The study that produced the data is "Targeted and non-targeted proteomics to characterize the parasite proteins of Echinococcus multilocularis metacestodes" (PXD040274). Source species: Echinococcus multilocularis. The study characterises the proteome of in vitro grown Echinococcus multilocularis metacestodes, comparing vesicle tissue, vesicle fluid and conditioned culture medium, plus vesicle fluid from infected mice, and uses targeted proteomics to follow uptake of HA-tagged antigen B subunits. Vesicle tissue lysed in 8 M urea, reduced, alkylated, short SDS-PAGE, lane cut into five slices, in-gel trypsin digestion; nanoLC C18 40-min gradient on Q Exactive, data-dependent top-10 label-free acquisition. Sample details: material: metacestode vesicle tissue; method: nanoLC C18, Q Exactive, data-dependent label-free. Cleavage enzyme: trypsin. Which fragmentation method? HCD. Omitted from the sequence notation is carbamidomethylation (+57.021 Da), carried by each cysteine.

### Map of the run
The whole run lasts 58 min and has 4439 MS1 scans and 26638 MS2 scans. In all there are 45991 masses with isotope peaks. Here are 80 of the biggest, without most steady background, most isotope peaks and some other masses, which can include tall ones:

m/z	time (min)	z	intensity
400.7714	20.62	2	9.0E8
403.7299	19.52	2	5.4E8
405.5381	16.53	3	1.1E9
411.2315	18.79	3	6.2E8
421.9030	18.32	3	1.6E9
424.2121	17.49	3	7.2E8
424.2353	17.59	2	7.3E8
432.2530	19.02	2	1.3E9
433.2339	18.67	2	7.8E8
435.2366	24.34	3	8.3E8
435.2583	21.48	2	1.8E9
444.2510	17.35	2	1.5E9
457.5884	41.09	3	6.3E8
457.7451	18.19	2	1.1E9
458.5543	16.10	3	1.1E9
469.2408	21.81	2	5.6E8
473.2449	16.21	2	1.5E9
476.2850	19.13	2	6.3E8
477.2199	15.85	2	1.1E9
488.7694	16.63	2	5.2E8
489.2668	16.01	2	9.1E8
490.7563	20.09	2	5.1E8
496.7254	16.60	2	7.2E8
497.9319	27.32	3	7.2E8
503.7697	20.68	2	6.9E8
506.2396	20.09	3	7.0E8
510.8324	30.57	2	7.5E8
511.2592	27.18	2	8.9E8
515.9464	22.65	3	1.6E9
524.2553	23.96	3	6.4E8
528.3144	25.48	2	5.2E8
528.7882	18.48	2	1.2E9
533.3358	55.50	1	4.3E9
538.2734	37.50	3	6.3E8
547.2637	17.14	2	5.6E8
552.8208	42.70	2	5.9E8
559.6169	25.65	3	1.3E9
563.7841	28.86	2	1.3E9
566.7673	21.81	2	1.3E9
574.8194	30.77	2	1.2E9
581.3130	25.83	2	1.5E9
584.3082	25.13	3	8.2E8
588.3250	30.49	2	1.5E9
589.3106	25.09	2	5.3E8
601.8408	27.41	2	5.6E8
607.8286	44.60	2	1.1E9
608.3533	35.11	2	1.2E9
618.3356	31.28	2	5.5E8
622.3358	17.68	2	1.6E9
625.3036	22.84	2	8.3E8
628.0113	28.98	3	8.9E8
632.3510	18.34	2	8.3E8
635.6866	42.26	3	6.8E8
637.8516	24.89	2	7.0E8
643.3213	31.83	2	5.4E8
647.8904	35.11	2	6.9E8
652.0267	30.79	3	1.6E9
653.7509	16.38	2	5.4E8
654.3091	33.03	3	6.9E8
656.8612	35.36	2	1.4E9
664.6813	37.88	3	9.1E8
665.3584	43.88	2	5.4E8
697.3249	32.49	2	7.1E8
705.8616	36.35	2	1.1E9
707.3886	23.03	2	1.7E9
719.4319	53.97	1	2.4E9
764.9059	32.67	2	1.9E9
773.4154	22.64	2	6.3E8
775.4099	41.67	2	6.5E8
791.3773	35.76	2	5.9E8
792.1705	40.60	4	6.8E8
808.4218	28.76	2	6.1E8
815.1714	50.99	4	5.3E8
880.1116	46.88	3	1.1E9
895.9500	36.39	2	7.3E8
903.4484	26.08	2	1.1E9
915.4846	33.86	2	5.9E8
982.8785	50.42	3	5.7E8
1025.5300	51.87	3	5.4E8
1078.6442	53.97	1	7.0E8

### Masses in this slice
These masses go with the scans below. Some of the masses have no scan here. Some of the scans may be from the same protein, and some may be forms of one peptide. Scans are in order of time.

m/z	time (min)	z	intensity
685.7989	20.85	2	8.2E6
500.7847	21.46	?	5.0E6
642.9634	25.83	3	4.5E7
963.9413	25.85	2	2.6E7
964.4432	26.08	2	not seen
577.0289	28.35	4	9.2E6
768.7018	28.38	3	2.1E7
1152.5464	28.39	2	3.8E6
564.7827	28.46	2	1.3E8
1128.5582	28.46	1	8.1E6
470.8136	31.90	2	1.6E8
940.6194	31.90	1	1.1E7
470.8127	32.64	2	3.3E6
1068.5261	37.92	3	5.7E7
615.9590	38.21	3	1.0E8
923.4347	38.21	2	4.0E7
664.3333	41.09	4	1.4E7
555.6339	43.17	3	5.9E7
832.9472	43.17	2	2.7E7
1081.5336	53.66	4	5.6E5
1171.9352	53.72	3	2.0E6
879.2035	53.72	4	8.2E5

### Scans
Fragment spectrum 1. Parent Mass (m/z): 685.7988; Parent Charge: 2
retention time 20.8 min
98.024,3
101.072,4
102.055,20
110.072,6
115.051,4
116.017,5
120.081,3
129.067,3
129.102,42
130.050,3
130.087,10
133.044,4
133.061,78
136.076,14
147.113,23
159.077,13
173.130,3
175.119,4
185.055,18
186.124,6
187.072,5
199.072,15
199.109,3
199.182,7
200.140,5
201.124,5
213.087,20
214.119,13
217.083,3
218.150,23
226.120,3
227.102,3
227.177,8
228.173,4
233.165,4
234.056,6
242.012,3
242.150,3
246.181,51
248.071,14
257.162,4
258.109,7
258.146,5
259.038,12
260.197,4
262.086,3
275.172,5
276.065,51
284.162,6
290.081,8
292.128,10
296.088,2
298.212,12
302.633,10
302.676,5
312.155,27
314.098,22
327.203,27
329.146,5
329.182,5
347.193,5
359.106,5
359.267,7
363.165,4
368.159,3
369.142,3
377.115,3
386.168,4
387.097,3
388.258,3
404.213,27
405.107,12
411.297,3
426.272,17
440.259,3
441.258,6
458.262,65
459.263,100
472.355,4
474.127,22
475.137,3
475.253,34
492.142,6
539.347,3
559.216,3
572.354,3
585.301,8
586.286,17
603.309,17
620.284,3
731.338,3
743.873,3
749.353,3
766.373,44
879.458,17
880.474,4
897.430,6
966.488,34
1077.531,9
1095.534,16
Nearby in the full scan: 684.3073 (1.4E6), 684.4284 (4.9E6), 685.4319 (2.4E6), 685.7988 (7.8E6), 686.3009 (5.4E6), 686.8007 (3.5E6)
Proposed peptides:
- DCESLYQAGEAK | 99%
Source protein: Annexin (EmuJ_000244000, A0A087W210)
Peak annotations: 101.07 (Imm-Q) | 102.06 (Imm-E) | 129.10 (y1-H2O) | 130.09 (y1-NH3) | 133.04 (Imm-C(cam)) | 136.08 (Imm-Y) | 147.11 (y1) | 200.14 (y2-H2O) | 201.12 (y2-NH3) | 218.15 (y2) | 248.07 (a2) | 258.11 (AGE internal) | 276.07 (b2) | 329.15 (AGEA internal) | 329.18 (y3-H2O) | 347.19 (y3) | 363.17 (YQA internal) | 377.12 (a3) | 386.17 (QAGE internal) | 387.10 (b3-H2O) | 404.21 (y4) | 405.11 (b3) | 474.13 (b4-H2O) | 475.25 (y5) | 492.14 (b4) | 585.30 (y6-H2O) | 586.29 (y6-NH3) | 603.31 (y6) | 749.35 (y7-NH3) | 766.37 (y7) | 879.46 (y8) | 966.49 (y9) | 1077.53 (y10-H2O) | 1095.53 (y10)

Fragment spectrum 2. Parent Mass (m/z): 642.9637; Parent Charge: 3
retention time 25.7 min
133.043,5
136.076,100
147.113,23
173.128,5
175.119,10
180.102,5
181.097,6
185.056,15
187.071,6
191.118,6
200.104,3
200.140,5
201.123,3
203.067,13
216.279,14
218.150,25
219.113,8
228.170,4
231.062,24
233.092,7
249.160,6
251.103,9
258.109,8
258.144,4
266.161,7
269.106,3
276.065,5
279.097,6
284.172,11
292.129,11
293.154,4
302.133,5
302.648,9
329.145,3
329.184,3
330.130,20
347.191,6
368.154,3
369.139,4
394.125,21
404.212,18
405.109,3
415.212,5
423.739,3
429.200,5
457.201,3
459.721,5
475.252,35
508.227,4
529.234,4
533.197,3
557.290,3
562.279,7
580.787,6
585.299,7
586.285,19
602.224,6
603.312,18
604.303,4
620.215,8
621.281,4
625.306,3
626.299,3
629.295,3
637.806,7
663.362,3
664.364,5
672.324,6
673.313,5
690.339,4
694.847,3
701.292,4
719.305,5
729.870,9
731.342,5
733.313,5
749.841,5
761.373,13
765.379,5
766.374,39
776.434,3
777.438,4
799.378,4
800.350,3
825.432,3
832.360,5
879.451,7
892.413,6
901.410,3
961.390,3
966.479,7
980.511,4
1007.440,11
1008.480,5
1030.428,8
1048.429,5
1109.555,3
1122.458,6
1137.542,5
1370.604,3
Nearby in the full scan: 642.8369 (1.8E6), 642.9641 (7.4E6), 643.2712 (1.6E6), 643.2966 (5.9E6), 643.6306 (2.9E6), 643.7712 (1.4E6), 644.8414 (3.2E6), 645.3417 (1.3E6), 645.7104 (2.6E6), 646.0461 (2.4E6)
Against scan 1, this peptide measures about 556.29 Da heavier. Shared peaks include that scan's y2, y3, y4, y5, y6, y7, y8 and y9. Shifted by that mass: that scan's b2 to 832.36 (b7 here), b3 to 961.39 (b8 here), b4 to 1048.43 (b9 here).
Proposed peptides:
- DDVVKDCESLYQAGEAK | 99%
Source protein: Annexin (EmuJ_000244000, A0A087W210)
Peak annotations: 133.04 (Imm-C(cam)) | 136.08 (Imm-Y) | 147.11 (y1) | 187.07 (GE internal) | 200.10 (QA internal) | 200.14 (y2-H2O) | 201.12 (y2-NH3) | 203.07 (a2) | 218.15 (y2) | 228.17 (VK internal) | 231.06 (b2) | 258.11 (AGE internal) | 276.07 (DC internal) | 292.13 (YQ internal) | 293.15 (y6-H2O++) | 302.13 (a3) | 329.15 (AGEA internal) | 329.18 (y3-H2O) | 330.13 (b3) | 347.19 (y3) | 404.21 (y4) | 405.11 (DCE internal) | 429.20 (b4) | 475.25 (y5) | 557.29 (b5) | 585.30 (y6-H2O) | 586.29 (y6-NH3) | 603.31 (y6) | 672.32 (b6) | 749.84 (y13++) | 766.37 (y7) | 799.38 (y14++) | 832.36 (b7) | 879.45 (y8) | 961.39 (b8) | 966.48 (y9) | 1030.43 (b9-H2O) | 1048.43 (b9) | 1370.60 (y12)
Likely also present: YDDMAQFMHK (2+, m/z 643.27): 279.10 (b2) | 284.17 (y2) | 394.13 (b3) | 415.21 (y3) | 562.28 (y4) | 690.34 (y5) | 761.37 (y6) | 892.41 (y7) | 1007.44 (y8)

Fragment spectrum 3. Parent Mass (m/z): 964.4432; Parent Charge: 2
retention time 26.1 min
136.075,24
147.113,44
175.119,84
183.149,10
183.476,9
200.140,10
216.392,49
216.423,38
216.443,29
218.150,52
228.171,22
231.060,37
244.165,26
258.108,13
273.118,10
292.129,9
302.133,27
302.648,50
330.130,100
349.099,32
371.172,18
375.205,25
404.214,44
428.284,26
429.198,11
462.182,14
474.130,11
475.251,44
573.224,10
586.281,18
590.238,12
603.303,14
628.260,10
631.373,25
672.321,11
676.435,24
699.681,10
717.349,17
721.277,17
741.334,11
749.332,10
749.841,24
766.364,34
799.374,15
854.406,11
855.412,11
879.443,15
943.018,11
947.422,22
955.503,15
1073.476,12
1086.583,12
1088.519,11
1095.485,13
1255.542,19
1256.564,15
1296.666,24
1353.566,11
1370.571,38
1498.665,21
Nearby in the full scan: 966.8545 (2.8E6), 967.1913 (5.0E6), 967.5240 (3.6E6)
Proposed peptides:
- DDVVKDCESLYQAGEAK picked at isotope +1 | 99%
Source protein: Annexin (EmuJ_000244000, A0A087W210)
Peak annotations: 136.08 (Imm-Y) | 147.11 (y1) | 200.14 (y2-H2O) | 218.15 (y2) | 228.17 (VK internal) | 231.06 (b2) | 258.11 (AGE internal) | 292.13 (YQ internal) | 302.13 (a3) | 330.13 (b3) | 404.21 (y4) | 429.20 (b4) | 475.25 (y5) | 586.28 (y6-NH3) | 603.30 (y6) | 672.32 (b6) | 741.33 (y13-NH3++) | 749.33 (y7-NH3) | 749.84 (y13++) | 766.36 (y7) | 799.37 (y14++) | 879.44 (y8) | 1255.54 (y11) | 1353.57 (y12-NH3) | 1370.57 (y12) | 1498.67 (y13)

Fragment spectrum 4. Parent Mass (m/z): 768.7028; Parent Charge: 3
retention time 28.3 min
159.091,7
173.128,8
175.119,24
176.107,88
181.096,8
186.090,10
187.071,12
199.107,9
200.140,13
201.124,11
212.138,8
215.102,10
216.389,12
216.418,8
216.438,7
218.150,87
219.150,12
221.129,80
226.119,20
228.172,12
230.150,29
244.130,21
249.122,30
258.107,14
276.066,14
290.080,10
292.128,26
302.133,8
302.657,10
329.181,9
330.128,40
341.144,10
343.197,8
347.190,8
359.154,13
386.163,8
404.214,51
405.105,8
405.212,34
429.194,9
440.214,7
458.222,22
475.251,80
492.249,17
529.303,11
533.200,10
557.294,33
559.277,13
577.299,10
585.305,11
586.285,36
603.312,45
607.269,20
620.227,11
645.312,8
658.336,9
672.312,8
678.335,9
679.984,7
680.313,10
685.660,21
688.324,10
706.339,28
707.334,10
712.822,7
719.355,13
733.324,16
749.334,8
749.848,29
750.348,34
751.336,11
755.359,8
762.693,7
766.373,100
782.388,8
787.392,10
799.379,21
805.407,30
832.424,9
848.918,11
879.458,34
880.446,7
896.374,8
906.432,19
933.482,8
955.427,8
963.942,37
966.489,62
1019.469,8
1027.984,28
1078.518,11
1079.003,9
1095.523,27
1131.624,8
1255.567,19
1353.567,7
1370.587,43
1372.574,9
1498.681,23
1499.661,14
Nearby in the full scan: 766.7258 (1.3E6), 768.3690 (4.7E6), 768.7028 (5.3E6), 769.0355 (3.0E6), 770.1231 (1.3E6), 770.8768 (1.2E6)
Proposed peptides:
- FTKDDVVKDCESLYQAGEAK picked at isotope +1 | 99%
Source protein: Annexin (EmuJ_000244000, A0A087W210)
Peak annotations: 187.07 (GE internal) | 200.14 (y2-H2O) | 201.12 (y2-NH3) | 212.14 (TK-H2O internal) | 215.10 (DV internal) | 218.15 (y2) | 221.13 (a2) | 228.17 (VK internal) | 230.15 (TK internal) | 244.13 (KD internal) | 249.12 (b2) | 258.11 (AGE internal) | 276.07 (DC internal) | 290.08 (CE internal) | 292.13 (YQ internal) | 329.18 (y3-H2O) | 330.13 (DDV internal) | 343.20 (VKD internal) | 347.19 (y3) | 359.15 (KDD internal) | 404.21 (y4) | 405.11 (DCE internal) | 405.21 (LYQ internal) | 458.22 (y5-NH3) | 475.25 (y5) | 492.25 (b4) | 533.20 (KDCE internal) | 585.31 (y6-H2O) | 586.29 (y6-NH3) | 603.31 (y6) | 607.27 (b5) | 685.66 (y18+++) | 688.32 (b6-H2O) | 706.34 (b6) | 712.82 (b12++) | 749.33 (y7-NH3) | 749.85 (y13++) | 750.35 (y13++ isotope) | 762.69 (p-NH3+++) | 766.37 (y7) | 787.39 (b7-H2O) | 799.38 (y14++) | 805.41 (b7) | 848.92 (y15++) | 879.46 (y8) | 906.43 (y16++) | 955.43 (y17-NH3++) | 963.94 (y17++) | 966.49 (y9) | 1019.47 (y18-NH3++) | 1027.98 (y18++) | 1078.52 (y19++) | 1079.00 (b19++) | 1095.52 (y10) | 1255.57 (y11) | 1353.57 (y12-NH3) | 1370.59 (y12) | 1498.68 (y13)

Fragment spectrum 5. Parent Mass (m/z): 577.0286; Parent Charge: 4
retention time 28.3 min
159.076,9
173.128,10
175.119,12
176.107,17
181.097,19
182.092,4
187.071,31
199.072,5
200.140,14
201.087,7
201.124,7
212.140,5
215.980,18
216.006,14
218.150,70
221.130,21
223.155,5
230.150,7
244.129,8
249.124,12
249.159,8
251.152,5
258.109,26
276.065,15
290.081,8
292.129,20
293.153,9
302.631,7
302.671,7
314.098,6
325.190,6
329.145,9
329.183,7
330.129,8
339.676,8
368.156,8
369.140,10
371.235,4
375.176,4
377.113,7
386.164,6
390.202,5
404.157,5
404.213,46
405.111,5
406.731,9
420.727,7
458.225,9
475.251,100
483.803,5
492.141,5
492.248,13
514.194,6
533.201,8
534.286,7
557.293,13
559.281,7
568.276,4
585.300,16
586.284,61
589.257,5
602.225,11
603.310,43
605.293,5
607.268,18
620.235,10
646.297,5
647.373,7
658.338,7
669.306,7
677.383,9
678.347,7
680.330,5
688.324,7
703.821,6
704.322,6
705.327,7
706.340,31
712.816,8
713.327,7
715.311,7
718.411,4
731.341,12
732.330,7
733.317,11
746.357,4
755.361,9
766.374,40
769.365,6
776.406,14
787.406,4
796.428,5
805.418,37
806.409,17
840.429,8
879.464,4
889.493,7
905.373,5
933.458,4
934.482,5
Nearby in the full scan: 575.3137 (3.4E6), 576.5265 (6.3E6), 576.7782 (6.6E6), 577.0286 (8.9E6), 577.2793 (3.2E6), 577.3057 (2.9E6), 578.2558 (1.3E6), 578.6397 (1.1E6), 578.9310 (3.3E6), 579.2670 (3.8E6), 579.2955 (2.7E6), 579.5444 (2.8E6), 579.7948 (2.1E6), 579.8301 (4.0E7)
Proposed peptides:
- FTKDDVVKDCESLYQAGEAK picked at isotope +2 | 99%
Source protein: Annexin (EmuJ_000244000, A0A087W210)
Peak annotations: 159.08 (GE-CO internal) | 187.07 (GE internal) | 200.14 (y2-H2O) | 201.09 (EA internal) | 201.12 (y2-NH3) | 212.14 (TK-H2O internal) | 218.15 (y2) | 221.13 (a2) | 230.15 (TK internal) | 244.13 (KD internal) | 249.12 (b2) | 258.11 (AGE internal) | 276.07 (DC internal) | 290.08 (CE internal) | 292.13 (YQ internal) | 293.15 (y6-H2O++) | 329.15 (AGEA internal) | 329.18 (y3-H2O) | 330.13 (DDV internal) | 375.18 (y7-NH3++) | 377.11 (CES internal) | 386.16 (QAGE internal) | 404.16 (KDC internal) | 404.21 (y4) | 458.23 (y5-NH3) | 475.25 (y5) | 492.14 (DCES internal) | 492.25 (b4) | 533.20 (KDCE internal) | 585.30 (y6-H2O) | 586.28 (y6-NH3) | 589.26 (b5-H2O) | 603.31 (y6) | 607.27 (b5) | 669.31 (b11++) | 678.35 (a6) | 688.32 (b6-H2O) | 703.82 (b12-H2O++) | 704.32 (b12-H2O++ isotope) | 706.34 (b6) | 712.82 (b12++) | 766.37 (y7) | 769.37 (b13++) | 787.41 (b7-H2O) | 879.46 (y8)

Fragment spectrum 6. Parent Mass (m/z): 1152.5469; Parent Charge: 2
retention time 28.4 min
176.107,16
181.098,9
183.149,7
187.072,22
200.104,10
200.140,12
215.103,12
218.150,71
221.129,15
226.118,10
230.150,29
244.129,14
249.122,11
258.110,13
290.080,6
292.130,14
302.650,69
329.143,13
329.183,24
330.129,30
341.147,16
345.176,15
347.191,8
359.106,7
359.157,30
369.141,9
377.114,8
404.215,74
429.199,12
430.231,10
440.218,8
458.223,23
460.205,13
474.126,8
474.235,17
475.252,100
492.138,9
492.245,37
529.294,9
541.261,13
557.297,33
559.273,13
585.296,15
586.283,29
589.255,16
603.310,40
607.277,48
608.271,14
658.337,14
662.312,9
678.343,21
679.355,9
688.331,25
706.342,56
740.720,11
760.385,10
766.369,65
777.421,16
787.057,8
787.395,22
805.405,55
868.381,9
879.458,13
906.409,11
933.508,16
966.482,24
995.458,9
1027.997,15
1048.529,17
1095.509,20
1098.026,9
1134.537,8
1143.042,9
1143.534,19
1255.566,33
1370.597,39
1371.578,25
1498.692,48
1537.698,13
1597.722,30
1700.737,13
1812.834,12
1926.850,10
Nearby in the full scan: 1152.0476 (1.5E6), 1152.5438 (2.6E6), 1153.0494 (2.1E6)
Proposed peptides:
- FTKDDVVKDCESLYQAGEAK picked at isotope +1 | 99%
Source protein: Annexin (EmuJ_000244000, A0A087W210)
Peak annotations: 187.07 (GE internal) | 200.10 (QA internal) | 200.14 (y2-H2O) | 215.10 (DV internal) | 218.15 (y2) | 221.13 (a2) | 230.15 (TK internal) | 244.13 (KD internal) | 249.12 (b2) | 258.11 (AGE internal) | 290.08 (CE internal) | 292.13 (YQ internal) | 329.14 (AGEA internal) | 329.18 (y3-H2O) | 330.13 (DDV internal) | 345.18 (TKD internal) | 347.19 (y3) | 359.16 (KDD internal) | 377.11 (CES internal) | 404.22 (y4) | 429.20 (DDVV internal) | 458.22 (y5-NH3) | 460.21 (TKDD internal) | 474.24 (b4-H2O) | 475.25 (y5) | 492.14 (DCES internal) | 492.25 (b4) | 585.30 (y6-H2O) | 586.28 (y6-NH3) | 589.26 (b5-H2O) | 603.31 (y6) | 607.28 (b5) | 678.34 (a6) | 688.33 (b6-H2O) | 706.34 (b6) | 766.37 (y7) | 787.40 (b7-H2O) | 805.41 (b7) | 879.46 (y8) | 906.41 (b15-NH3++) | 933.51 (b8) | 966.48 (y9) | 1028.00 (y18++) | 1048.53 (b9) | 1143.04 (p-H2O++) | 1143.53 (p-NH3++) | 1255.57 (y11) | 1370.60 (y12) | 1498.69 (y13) | 1537.70 (b13) | 1597.72 (y14) | 1926.85 (y17)

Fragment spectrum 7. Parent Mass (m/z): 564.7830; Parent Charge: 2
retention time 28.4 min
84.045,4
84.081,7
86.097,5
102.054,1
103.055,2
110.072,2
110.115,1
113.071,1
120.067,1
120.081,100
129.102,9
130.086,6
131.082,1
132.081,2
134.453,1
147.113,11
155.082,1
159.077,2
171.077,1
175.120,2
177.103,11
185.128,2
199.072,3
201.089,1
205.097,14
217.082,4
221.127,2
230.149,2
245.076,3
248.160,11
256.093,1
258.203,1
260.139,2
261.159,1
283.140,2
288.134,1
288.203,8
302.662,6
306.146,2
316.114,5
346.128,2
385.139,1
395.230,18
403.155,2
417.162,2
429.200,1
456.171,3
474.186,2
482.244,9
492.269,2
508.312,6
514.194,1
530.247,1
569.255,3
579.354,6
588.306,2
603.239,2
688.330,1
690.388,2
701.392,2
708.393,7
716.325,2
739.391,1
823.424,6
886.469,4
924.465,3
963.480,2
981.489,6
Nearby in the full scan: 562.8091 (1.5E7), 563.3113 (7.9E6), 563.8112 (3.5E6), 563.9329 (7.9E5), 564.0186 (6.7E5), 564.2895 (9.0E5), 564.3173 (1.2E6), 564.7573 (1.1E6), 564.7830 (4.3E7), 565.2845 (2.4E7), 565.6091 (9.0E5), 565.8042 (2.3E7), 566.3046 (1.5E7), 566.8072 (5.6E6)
Proposed peptides:
- FGTDEAIFTK | 99%
Source protein: Annexin (EmuJ_000244000, A0A087W210)
Peak annotations: 84.05 (Imm-E-H2O) | 84.08 (Imm-K-NH3) | 86.10 (Imm-L/I) | 102.05 (Imm-E) | 120.08 (Imm-F) | 129.10 (y1-H2O) | 130.09 (y1-NH3) | 131.08 (GT-CO internal) | 147.11 (y1) | 159.08 (GT internal) | 177.10 (a2) | 185.13 (AI internal) | 199.07 (TD-H2O internal) | 201.09 (EA internal) | 205.10 (b2) | 217.08 (TD internal) | 230.15 (y2-H2O) | 245.08 (DE internal) | 248.16 (y2) | 261.16 (IF internal) | 288.13 (b3-H2O) | 306.15 (b3) | 316.11 (DEA internal) | 346.13 (TDE internal) | 395.23 (y3) | 417.16 (TDEA internal) | 429.20 (DEAI internal) | 482.24 (y9-H2O++) | 508.31 (y4) | 579.35 (y5) | 603.24 (b6-H2O) | 690.39 (y6-H2O) | 708.39 (y6) | 716.33 (b7-H2O) | 823.42 (y7) | 924.47 (y8) | 963.48 (y9-H2O) | 981.49 (y9)

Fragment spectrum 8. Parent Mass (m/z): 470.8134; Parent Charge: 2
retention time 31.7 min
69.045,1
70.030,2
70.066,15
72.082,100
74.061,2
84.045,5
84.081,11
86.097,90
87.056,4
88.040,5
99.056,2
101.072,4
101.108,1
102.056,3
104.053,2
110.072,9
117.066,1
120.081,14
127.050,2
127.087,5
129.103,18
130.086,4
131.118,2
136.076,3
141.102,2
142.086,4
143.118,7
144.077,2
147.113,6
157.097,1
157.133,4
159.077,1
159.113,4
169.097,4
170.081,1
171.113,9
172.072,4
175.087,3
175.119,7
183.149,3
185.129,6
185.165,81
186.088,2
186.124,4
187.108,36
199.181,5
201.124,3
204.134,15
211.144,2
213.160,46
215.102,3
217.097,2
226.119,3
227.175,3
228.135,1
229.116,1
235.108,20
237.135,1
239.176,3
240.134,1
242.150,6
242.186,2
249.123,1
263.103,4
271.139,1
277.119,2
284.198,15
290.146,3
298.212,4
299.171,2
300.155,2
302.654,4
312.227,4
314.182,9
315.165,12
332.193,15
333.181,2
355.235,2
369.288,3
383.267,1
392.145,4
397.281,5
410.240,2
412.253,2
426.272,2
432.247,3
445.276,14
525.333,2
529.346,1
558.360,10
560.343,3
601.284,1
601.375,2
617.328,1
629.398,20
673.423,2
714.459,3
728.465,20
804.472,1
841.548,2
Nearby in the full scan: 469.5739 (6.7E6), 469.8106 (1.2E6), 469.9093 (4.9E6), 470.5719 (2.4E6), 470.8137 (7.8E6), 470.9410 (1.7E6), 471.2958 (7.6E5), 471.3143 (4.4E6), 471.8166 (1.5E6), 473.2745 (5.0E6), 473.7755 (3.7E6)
Proposed peptides:
- VLVALLQGK | 99%
Source protein: Annexin (EmuJ_000244000, A0A087W210)
Peak annotations: 72.08 (Imm-V) | 84.05 (Imm-Q-NH3) | 84.08 (Imm-K-NH3) | 86.10 (Imm-L/I) | 101.07 (Imm-Q) | 101.11 (Imm-K) | 129.10 (y1-H2O) | 130.09 (y1-NH3) | 143.12 (VA-CO internal) | 147.11 (y1) | 157.13 (AL-CO internal) | 171.11 (VA internal) | 185.13 (AL internal) | 185.17 (a2) | 186.09 (QG internal) | 186.12 (y2-H2O) | 187.11 (y2-NH3) | 199.18 (LL-CO internal) | 204.13 (y2) | 213.16 (b2) | 227.18 (LL internal) | 242.15 (LQ internal) | 284.20 (LVA internal) | 298.21 (ALL internal) | 299.17 (LQG internal) | 312.23 (b3) | 314.18 (y3-H2O) | 315.17 (y3-NH3) | 332.19 (y3) | 355.24 (LLQ internal) | 383.27 (b4) | 397.28 (LVAL internal) | 412.25 (LLQG internal) | 426.27 (ALLQ internal) | 445.28 (y4) | 558.36 (y5) | 629.40 (y6) | 728.47 (y7) | 841.55 (y8)

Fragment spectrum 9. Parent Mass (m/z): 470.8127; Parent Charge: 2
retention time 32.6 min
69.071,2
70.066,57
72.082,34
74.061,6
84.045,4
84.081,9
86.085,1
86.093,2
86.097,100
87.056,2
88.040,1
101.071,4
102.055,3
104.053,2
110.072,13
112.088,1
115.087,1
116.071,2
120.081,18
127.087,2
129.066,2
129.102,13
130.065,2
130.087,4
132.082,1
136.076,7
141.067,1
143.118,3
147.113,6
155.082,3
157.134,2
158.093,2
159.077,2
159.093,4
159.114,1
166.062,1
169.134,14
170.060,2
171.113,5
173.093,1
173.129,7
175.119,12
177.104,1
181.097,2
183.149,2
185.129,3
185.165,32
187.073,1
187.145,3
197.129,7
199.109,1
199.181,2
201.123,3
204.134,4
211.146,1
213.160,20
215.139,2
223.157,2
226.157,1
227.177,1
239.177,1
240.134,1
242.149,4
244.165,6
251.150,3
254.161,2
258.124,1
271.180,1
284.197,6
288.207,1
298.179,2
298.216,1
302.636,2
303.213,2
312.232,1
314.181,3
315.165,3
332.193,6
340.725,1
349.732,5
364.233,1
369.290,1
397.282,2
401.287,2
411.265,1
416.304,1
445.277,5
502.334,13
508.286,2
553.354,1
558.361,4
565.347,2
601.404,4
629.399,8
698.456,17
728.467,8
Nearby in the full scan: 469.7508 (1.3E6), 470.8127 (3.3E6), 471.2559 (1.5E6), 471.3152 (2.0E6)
Same precursor as scan 8. Recurring here: that scan's b3, y1, y2, y3, y4, y5, y6 and y7.
Proposed peptides:
- VLVALLQGK | 99%
Source protein: Annexin (EmuJ_000244000, A0A087W210)
Peak annotations: 72.08 (Imm-V) | 84.05 (Imm-Q-NH3) | 84.08 (Imm-K-NH3) | 86.10 (Imm-L/I) | 101.07 (Imm-Q) | 129.10 (y1-H2O) | 130.09 (y1-NH3) | 143.12 (VA-CO internal) | 147.11 (y1) | 157.13 (AL-CO internal) | 171.11 (VA internal) | 185.13 (AL internal) | 185.17 (a2) | 199.18 (LL-CO internal) | 204.13 (y2) | 213.16 (b2) | 227.18 (LL internal) | 242.15 (LQ internal) | 284.20 (LVA internal) | 312.23 (b3) | 314.18 (y3-H2O) | 315.17 (y3-NH3) | 332.19 (y3) | 397.28 (LVAL internal) | 445.28 (y4) | 558.36 (y5) | 629.40 (y6) | 728.47 (y7)

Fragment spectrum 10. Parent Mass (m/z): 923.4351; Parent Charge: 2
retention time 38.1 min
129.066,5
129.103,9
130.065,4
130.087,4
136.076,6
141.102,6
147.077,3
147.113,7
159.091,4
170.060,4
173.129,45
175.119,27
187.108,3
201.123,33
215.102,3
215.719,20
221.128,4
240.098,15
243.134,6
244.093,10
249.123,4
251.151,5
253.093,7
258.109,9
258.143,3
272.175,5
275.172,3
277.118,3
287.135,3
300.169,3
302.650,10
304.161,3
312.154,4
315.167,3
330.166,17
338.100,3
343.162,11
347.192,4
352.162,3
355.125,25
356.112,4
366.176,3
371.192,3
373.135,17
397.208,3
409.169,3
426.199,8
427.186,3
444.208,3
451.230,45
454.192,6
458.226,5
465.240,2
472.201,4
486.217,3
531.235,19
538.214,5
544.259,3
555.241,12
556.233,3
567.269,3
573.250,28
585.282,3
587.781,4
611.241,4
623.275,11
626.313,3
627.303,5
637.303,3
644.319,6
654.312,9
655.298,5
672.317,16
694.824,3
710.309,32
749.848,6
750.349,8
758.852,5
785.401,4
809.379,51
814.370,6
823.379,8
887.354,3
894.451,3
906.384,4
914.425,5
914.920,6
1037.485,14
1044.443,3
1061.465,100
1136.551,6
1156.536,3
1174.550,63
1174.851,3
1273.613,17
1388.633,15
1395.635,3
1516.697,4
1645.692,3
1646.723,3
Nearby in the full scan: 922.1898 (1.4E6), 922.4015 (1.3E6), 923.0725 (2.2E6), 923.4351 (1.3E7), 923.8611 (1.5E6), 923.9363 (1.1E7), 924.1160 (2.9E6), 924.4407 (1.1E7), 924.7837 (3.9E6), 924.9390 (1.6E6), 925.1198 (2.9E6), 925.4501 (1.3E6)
Proposed peptides:
- SLEQDVIHDVSGDFER | 99%
Source protein: Annexin (EmuJ_000244000, A0A087W210)
Peak annotations: 173.13 (a2) | 175.12 (y1) | 187.11 (VS internal) | 201.12 (b2) | 215.10 (DV internal) | 240.10 (EQ-H2O internal) | 243.13 (LE internal) | 244.09 (QD internal) | 249.12 (FE-CO internal) | 251.15 (IH internal) | 253.09 (HD internal) | 258.11 (EQ internal) | 277.12 (FE internal) | 287.14 (y2-NH3) | 304.16 (y2) | 312.15 (b3-H2O) | 330.17 (b3) | 343.16 (QDV internal) | 352.16 (HDV internal) | 355.13 (EQD-H2O internal) | 366.18 (IHD internal) | 371.19 (LEQ internal) | 373.14 (EQD internal) | 451.23 (y3) | 454.19 (y8-NH3++) | 458.23 (b4) | 472.20 (EQDV internal) | 486.22 (LEQD internal) | 531.24 (y9++) | 555.24 (b5-H2O) | 556.23 (b5-NH3) | 573.25 (b5) | 587.78 (y10++) | 623.28 (y5) | 637.30 (y11++) | 644.32 (a6) | 654.31 (b6-H2O) | 655.30 (b6-NH3) | 672.32 (b6) | 694.82 (y12++) | 710.31 (y6) | 749.85 (y13-H2O++) | 750.35 (y13-NH3++) | 758.85 (y13++) | 785.40 (b7) | 809.38 (y7) | 814.37 (y14-H2O++) | 823.38 (y14++) | 906.38 (y8-H2O) | 914.43 (p-H2O++) | 914.92 (p-NH3++) | 1037.49 (b9) | 1044.44 (y9-NH3) | 1061.47 (y9) | 1136.55 (b10) | 1156.54 (y10-H2O) | 1174.55 (y10) | 1273.61 (y11) | 1388.63 (y12) | 1395.64 (b13) | 1516.70 (y13)

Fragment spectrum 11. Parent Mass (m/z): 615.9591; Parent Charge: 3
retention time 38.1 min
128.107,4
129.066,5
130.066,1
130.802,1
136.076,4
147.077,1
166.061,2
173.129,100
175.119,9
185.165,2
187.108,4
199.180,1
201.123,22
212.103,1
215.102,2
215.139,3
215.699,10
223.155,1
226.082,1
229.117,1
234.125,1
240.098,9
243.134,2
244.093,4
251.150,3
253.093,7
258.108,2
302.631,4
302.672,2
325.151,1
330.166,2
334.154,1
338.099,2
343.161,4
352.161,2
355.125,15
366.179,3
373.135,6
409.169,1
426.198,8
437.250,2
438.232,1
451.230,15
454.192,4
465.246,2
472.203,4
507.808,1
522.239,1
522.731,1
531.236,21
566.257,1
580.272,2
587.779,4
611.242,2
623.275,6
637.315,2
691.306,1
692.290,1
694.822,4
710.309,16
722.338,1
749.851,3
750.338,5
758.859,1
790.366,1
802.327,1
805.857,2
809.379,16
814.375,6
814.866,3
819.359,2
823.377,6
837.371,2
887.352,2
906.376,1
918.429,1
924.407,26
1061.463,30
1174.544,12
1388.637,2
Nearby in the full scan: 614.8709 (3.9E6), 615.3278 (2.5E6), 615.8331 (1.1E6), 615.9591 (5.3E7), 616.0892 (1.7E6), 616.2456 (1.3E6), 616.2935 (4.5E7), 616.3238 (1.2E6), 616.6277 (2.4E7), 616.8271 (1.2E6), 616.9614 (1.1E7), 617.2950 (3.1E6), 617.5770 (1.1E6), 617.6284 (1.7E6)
Same neutral mass as scan 10, at another charge and at about the same time. Recurring here: scan 10's y9++, y10, y10++, y11++, y12, y12++, y13++ and y14++.
Proposed peptides:
- SLEQDVIHDVSGDFER | 99%
Source protein: Annexin (EmuJ_000244000, A0A087W210)
Peak annotations: 173.13 (a2) | 175.12 (y1) | 187.11 (VS internal) | 201.12 (b2) | 215.10 (DV internal) | 215.14 (LE-CO internal) | 223.16 (IH-CO internal) | 240.10 (EQ-H2O internal) | 243.13 (LE internal) | 244.09 (QD internal) | 251.15 (IH internal) | 253.09 (HD internal) | 258.11 (EQ internal) | 330.17 (b3) | 343.16 (QDV internal) | 352.16 (HDV internal) | 355.13 (EQD-H2O internal) | 366.18 (IHD internal) | 373.14 (EQD internal) | 451.23 (y3) | 454.19 (y8-NH3++) | 465.25 (DVIH internal) | 472.20 (EQDV internal) | 531.24 (y9++) | 566.26 (y4) | 587.78 (y10++) | 623.28 (y5) | 637.32 (y11++) | 694.82 (y12++) | 710.31 (y6) | 749.85 (y13-H2O++) | 750.34 (y13-NH3++) | 758.86 (y13++) | 809.38 (y7) | 814.38 (y14-H2O++) | 814.87 (y14-NH3++) | 823.38 (y14++) | 924.41 (y8) | 1061.46 (y9) | 1174.54 (y10) | 1388.64 (y12)

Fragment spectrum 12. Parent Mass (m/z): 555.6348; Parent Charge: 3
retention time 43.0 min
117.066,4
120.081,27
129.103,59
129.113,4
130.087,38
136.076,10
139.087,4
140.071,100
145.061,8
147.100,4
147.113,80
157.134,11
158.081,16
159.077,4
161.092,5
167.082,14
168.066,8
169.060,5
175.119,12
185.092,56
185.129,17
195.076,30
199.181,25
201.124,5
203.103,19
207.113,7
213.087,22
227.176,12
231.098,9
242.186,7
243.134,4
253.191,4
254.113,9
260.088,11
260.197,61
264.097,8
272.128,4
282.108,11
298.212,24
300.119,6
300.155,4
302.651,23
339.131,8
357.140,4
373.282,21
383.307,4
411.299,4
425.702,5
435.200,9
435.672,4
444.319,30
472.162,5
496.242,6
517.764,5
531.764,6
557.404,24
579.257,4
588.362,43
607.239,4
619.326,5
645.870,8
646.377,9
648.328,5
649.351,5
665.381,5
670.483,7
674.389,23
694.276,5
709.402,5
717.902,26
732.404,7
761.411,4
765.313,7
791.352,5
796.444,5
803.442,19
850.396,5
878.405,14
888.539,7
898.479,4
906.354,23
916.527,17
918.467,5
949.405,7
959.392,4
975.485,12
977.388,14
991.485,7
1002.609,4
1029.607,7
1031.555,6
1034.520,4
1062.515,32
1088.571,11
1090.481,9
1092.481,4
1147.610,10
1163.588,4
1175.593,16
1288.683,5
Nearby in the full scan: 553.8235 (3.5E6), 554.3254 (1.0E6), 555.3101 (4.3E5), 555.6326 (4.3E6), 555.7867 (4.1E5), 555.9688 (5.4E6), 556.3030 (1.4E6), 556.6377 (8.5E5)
Proposed peptides:
- ETSGDYRDALLALLK | 99%
Source protein: Annexin (EmuJ_000244000, A0A087W210)
Peak annotations: 129.10 (y1-H2O) | 129.11 (Imm-R) | 130.09 (y1-NH3) | 136.08 (Imm-Y) | 147.11 (y1) | 203.10 (a2) | 213.09 (b2-H2O) | 231.10 (b2) | 242.19 (y2-H2O) | 260.09 (SGD internal) | 260.20 (y2) | 298.21 (ALL internal) | 300.12 (b3-H2O) | 300.16 (DAL internal) | 357.14 (b4-H2O) | 373.28 (y3) | 411.30 (LLAL internal) | 435.20 (DYR internal) | 444.32 (y4) | 557.40 (y5) | 588.36 (y10++) | 645.87 (y11++) | 646.38 (y11++ isotope) | 665.38 (y12-H2O++) | 670.48 (y6) | 674.39 (y12++) | 717.90 (y13++) | 906.35 (b8-H2O) | 977.39 (b9-H2O) | 1090.48 (b10-H2O)

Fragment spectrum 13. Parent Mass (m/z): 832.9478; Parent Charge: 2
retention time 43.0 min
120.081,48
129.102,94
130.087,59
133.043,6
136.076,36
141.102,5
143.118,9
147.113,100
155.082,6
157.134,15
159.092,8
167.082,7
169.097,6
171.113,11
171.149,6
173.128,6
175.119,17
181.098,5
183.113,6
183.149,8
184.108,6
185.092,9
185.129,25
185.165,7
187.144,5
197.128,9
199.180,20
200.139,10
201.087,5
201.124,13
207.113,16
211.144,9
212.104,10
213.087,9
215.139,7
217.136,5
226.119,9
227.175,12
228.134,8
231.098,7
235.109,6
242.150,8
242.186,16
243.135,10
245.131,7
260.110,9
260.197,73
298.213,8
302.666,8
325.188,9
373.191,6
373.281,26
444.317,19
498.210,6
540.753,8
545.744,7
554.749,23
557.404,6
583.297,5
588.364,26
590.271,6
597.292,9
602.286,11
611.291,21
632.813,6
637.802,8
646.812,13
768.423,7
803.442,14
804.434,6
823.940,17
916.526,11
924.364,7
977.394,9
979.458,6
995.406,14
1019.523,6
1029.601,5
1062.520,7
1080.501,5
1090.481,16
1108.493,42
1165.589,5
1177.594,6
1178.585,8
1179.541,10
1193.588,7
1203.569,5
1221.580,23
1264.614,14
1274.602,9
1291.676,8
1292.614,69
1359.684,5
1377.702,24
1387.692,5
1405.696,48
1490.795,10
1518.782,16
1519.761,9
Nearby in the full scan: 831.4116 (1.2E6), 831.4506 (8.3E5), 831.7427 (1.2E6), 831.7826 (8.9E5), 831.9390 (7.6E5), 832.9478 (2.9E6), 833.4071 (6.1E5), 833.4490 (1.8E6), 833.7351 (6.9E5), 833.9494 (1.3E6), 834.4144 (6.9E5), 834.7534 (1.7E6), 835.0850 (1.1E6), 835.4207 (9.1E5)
Same neutral mass as scan 12, at another charge and at about the same time. Shared peaks include that scan's b2, y1, y2, y3, y4, y5 and y10++.
Proposed peptides:
- ETSGDYRDALLALLK | 99%
Source protein: Annexin (EmuJ_000244000, A0A087W210)
Peak annotations: 129.10 (y1-H2O) | 130.09 (y1-NH3) | 136.08 (Imm-Y) | 147.11 (y1) | 157.13 (AL-CO internal) | 185.13 (AL internal) | 199.18 (LL-CO internal) | 213.09 (b2-H2O) | 227.18 (LL internal) | 231.10 (b2) | 242.19 (y2-H2O) | 260.20 (y2) | 298.21 (ALL internal) | 373.28 (y3) | 444.32 (y4) | 498.21 (b9++) | 545.74 (b10-H2O++) | 554.75 (b10++) | 557.40 (y5) | 588.36 (y10++) | 602.29 (b11-H2O++) | 611.29 (b11++) | 637.80 (b12-H2O++) | 646.81 (b12++) | 768.42 (y14++) | 823.94 (p-H2O++) | 924.36 (b8) | 977.39 (b9-H2O) | 995.41 (b9) | 1080.50 (a10) | 1090.48 (b10-H2O) | 1108.49 (b10) | 1193.59 (a11) | 1203.57 (b11-H2O) | 1221.58 (b11) | 1264.61 (a12) | 1274.60 (b12-H2O) | 1292.61 (b12) | 1377.70 (a13) | 1387.69 (b13-H2O) | 1405.70 (b13) | 1490.80 (a14) | 1518.78 (b14)

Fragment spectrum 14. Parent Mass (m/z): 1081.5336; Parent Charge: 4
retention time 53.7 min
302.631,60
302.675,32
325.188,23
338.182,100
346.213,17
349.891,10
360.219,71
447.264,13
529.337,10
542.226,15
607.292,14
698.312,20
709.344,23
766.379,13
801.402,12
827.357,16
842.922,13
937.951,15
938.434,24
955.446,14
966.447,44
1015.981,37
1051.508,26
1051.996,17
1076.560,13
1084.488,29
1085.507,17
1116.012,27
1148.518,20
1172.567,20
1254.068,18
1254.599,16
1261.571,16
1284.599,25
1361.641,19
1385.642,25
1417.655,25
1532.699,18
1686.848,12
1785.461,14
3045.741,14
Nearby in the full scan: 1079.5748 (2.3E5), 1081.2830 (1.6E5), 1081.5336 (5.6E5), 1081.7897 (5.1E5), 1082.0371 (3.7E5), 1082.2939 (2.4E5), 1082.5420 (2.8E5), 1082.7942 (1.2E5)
Proposed peptides:
- VFVTCPWEEIVGIATLYLEAVGNDLFTTVEKETSGDYR picked at isotope +1 | 99%
Source protein: Annexin (EmuJ_000244000, A0A087W210)
Peak annotations: 338.18 (y2) | 346.21 (b3) | 447.26 (b4) | 542.23 (PWEE internal) | 607.29 (b5) | 698.31 (y6) | 827.36 (y7) | 937.95 (y16++) | 938.43 (y8-NH3) | 955.45 (y8) | 966.45 (y17++) | 1015.98 (y18++) | 1051.51 (y19++) | 1084.49 (y9) | 1116.01 (y20++) | 1148.52 (b9) | 1172.57 (y21++) | 1261.57 (b10) | 1284.60 (y11) | 1385.64 (y12) | 1417.66 (b12) | 1532.70 (y13)

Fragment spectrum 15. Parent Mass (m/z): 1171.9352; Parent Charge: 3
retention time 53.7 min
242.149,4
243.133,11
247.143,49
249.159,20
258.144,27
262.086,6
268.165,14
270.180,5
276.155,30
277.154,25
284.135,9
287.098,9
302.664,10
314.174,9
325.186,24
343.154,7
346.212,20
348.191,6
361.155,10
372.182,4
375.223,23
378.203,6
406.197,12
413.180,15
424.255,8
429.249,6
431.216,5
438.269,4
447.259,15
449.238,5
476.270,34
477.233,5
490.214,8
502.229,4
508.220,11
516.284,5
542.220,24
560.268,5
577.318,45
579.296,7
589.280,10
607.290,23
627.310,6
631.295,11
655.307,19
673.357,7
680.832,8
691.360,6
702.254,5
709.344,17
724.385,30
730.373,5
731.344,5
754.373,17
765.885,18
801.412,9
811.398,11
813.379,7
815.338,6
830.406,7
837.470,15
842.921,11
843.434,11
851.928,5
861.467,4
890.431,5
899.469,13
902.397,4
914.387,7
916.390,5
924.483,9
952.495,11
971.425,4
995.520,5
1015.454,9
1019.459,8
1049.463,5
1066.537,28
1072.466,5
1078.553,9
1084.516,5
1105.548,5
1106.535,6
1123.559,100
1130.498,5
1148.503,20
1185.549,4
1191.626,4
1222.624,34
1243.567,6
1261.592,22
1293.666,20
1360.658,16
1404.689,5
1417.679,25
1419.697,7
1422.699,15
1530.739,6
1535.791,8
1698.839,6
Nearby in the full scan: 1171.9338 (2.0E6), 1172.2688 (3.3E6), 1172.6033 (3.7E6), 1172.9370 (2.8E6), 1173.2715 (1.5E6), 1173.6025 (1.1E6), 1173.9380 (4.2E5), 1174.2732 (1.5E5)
Proposed peptides:
- VFVTCPWEEIVGIATLYLEAVGNDLFTTVEK | 99%
Source protein: Annexin (EmuJ_000244000, A0A087W210)
Peak annotations: 242.15 (GIA internal) | 243.13 (EI internal) | 247.14 (b2) | 249.16 (LY-CO internal) | 258.14 (y2-H2O) | 262.09 (TC internal) | 270.18 (IVG internal) | 276.16 (y2) | 277.15 (LY internal) | 287.10 (GND internal) | 346.21 (b3) | 348.19 (FVT internal) | 361.16 (VTC internal) | 375.22 (y3) | 378.20 (TLY internal) | 406.20 (YLE internal) | 413.18 (PWE internal) | 429.25 (b4-H2O) | 431.22 (TTVE internal) | 447.26 (b4) | 449.24 (ATLY internal) | 476.27 (y4) | 477.23 (YLEA internal) | 508.22 (FVTC internal) | 542.22 (PWEE internal) | 577.32 (y5) | 579.30 (a5) | 589.28 (b5-H2O) | 607.29 (b5) | 655.31 (PWEEI internal) | 724.39 (y6) | 754.37 (PWEEIV internal) | 837.47 (y7) | 952.50 (y8) | 1019.46 (b8) | 1066.54 (y9) | 1105.55 (y10-H2O) | 1106.54 (y10-NH3) | 1123.56 (y10) | 1130.50 (b9-H2O) | 1148.50 (b9) | 1222.62 (y11) | 1261.59 (b10) | 1293.67 (y12) | 1360.66 (b11) | 1404.69 (y13-H2O) | 1417.68 (b12) | 1422.70 (y13) | 1535.79 (y14) | 1698.84 (y15)

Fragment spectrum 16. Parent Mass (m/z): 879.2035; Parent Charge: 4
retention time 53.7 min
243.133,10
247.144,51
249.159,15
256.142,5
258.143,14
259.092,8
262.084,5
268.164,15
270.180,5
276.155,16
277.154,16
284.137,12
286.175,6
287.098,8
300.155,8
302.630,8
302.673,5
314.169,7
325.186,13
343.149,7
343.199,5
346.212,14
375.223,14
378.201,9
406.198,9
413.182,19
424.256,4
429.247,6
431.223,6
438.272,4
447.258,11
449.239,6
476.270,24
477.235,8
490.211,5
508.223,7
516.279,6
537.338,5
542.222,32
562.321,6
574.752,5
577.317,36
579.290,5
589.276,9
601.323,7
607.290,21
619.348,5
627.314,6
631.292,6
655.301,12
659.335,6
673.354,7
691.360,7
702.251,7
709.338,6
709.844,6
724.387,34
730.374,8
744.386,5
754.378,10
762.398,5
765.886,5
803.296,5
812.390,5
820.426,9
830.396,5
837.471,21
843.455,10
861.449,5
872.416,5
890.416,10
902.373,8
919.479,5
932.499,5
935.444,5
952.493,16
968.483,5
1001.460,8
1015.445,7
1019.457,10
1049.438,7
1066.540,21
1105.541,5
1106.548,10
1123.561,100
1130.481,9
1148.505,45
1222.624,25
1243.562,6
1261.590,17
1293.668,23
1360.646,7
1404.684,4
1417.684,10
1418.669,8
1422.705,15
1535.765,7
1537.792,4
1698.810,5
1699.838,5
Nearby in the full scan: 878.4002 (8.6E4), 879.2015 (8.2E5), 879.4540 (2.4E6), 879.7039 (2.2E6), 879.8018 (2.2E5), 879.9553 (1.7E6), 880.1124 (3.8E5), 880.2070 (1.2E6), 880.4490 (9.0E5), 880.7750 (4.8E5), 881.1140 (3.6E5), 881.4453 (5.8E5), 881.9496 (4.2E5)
The same neutral mass as scan 15, in a different charge state and at about the same time. Shared peaks include that scan's y6, y7, y8, y9, y10, y11, y12 and y13.
Proposed peptides:
- VFVTCPWEEIVGIATLYLEAVGNDLFTTVEK | 99%
Source protein: Annexin (EmuJ_000244000, A0A087W210)
Peak annotations: 243.13 (EI internal) | 247.14 (b2) | 249.16 (LY-CO internal) | 256.14 (PW-CO internal) | 258.14 (y2-H2O) | 259.09 (EE internal) | 262.08 (TC internal) | 268.16 (IAT-H2O internal) | 270.18 (IVG internal) | 276.16 (y2) | 277.15 (LY internal) | 284.14 (PW internal) | 286.18 (IAT internal) | 287.10 (GND internal) | 300.16 (EAV internal) | 314.17 (LEA internal) | 343.20 (GIAT internal) | 346.21 (b3) | 375.22 (y3) | 378.20 (TLY internal) | 406.20 (YLE internal) | 413.18 (PWE internal) | 429.25 (b4-H2O) | 447.26 (b4) | 449.24 (ATLY internal) | 476.27 (y4) | 477.24 (YLEA internal) | 508.22 (FVTC internal) | 542.22 (PWEE internal) | 577.32 (y5) | 589.28 (b5-H2O) | 607.29 (b5) | 724.39 (y6) | 754.38 (PWEEIV internal) | 837.47 (y7) | 872.42 (b7-H2O) | 890.42 (b7) | 952.49 (y8) | 1001.46 (b8-H2O) | 1019.46 (b8) | 1066.54 (y9) | 1105.54 (y10-H2O) | 1123.56 (y10) | 1148.51 (b9) | 1222.62 (y11) | 1261.59 (b10) | 1293.67 (y12) | 1360.65 (b11) | 1404.68 (y13-H2O) | 1417.68 (b12) | 1422.71 (y13)

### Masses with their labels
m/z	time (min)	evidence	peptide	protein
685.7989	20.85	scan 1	DCESLYQAGEAK	Annexin (A0A087W210)
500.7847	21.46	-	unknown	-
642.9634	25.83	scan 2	DDVVKDCESLYQAGEAK	Annexin (A0A087W210)
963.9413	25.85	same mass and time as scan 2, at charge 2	DDVVKDCESLYQAGEAK	Annexin (A0A087W210)
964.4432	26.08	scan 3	DDVVKDCESLYQAGEAK picked at isotope +1	Annexin (A0A087W210)
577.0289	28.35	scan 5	FTKDDVVKDCESLYQAGEAK picked at isotope +2	Annexin (A0A087W210)
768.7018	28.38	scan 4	FTKDDVVKDCESLYQAGEAK picked at isotope +1	Annexin (A0A087W210)
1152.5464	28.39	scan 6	FTKDDVVKDCESLYQAGEAK picked at isotope +1	Annexin (A0A087W210)
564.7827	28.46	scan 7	FGTDEAIFTK	Annexin (A0A087W210)
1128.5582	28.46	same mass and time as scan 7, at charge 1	FGTDEAIFTK	Annexin (A0A087W210)
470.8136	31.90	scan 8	VLVALLQGK	Annexin (A0A087W210)
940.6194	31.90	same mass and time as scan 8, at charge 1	VLVALLQGK	Annexin (A0A087W210)
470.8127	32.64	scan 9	VLVALLQGK	Annexin (A0A087W210)
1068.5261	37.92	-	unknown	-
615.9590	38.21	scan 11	SLEQDVIHDVSGDFER	Annexin (A0A087W210)
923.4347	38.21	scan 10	SLEQDVIHDVSGDFER	Annexin (A0A087W210)
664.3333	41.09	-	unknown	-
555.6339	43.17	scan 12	ETSGDYRDALLALLK	Annexin (A0A087W210)
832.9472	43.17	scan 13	ETSGDYRDALLALLK	Annexin (A0A087W210)
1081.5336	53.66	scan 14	VFVTCPWEEIVGIATLYLEAVGNDLFTTVEKETSGDYR picked at isotope +1	Annexin (A0A087W210)
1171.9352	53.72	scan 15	VFVTCPWEEIVGIATLYLEAVGNDLFTTVEK	Annexin (A0A087W210)
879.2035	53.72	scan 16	VFVTCPWEEIVGIATLYLEAVGNDLFTTVEK	Annexin (A0A087W210)

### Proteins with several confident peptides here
- Scans 1, 2, 3, 4, 5, 6, 7, 8, 9, 10, 11, 12, 13, 14, 15 and 16: 9 peptides of Annexin (EmuJ_000244000, A0A087W210). These scans cover residues 139-163 and 168-243 of its 323 residues.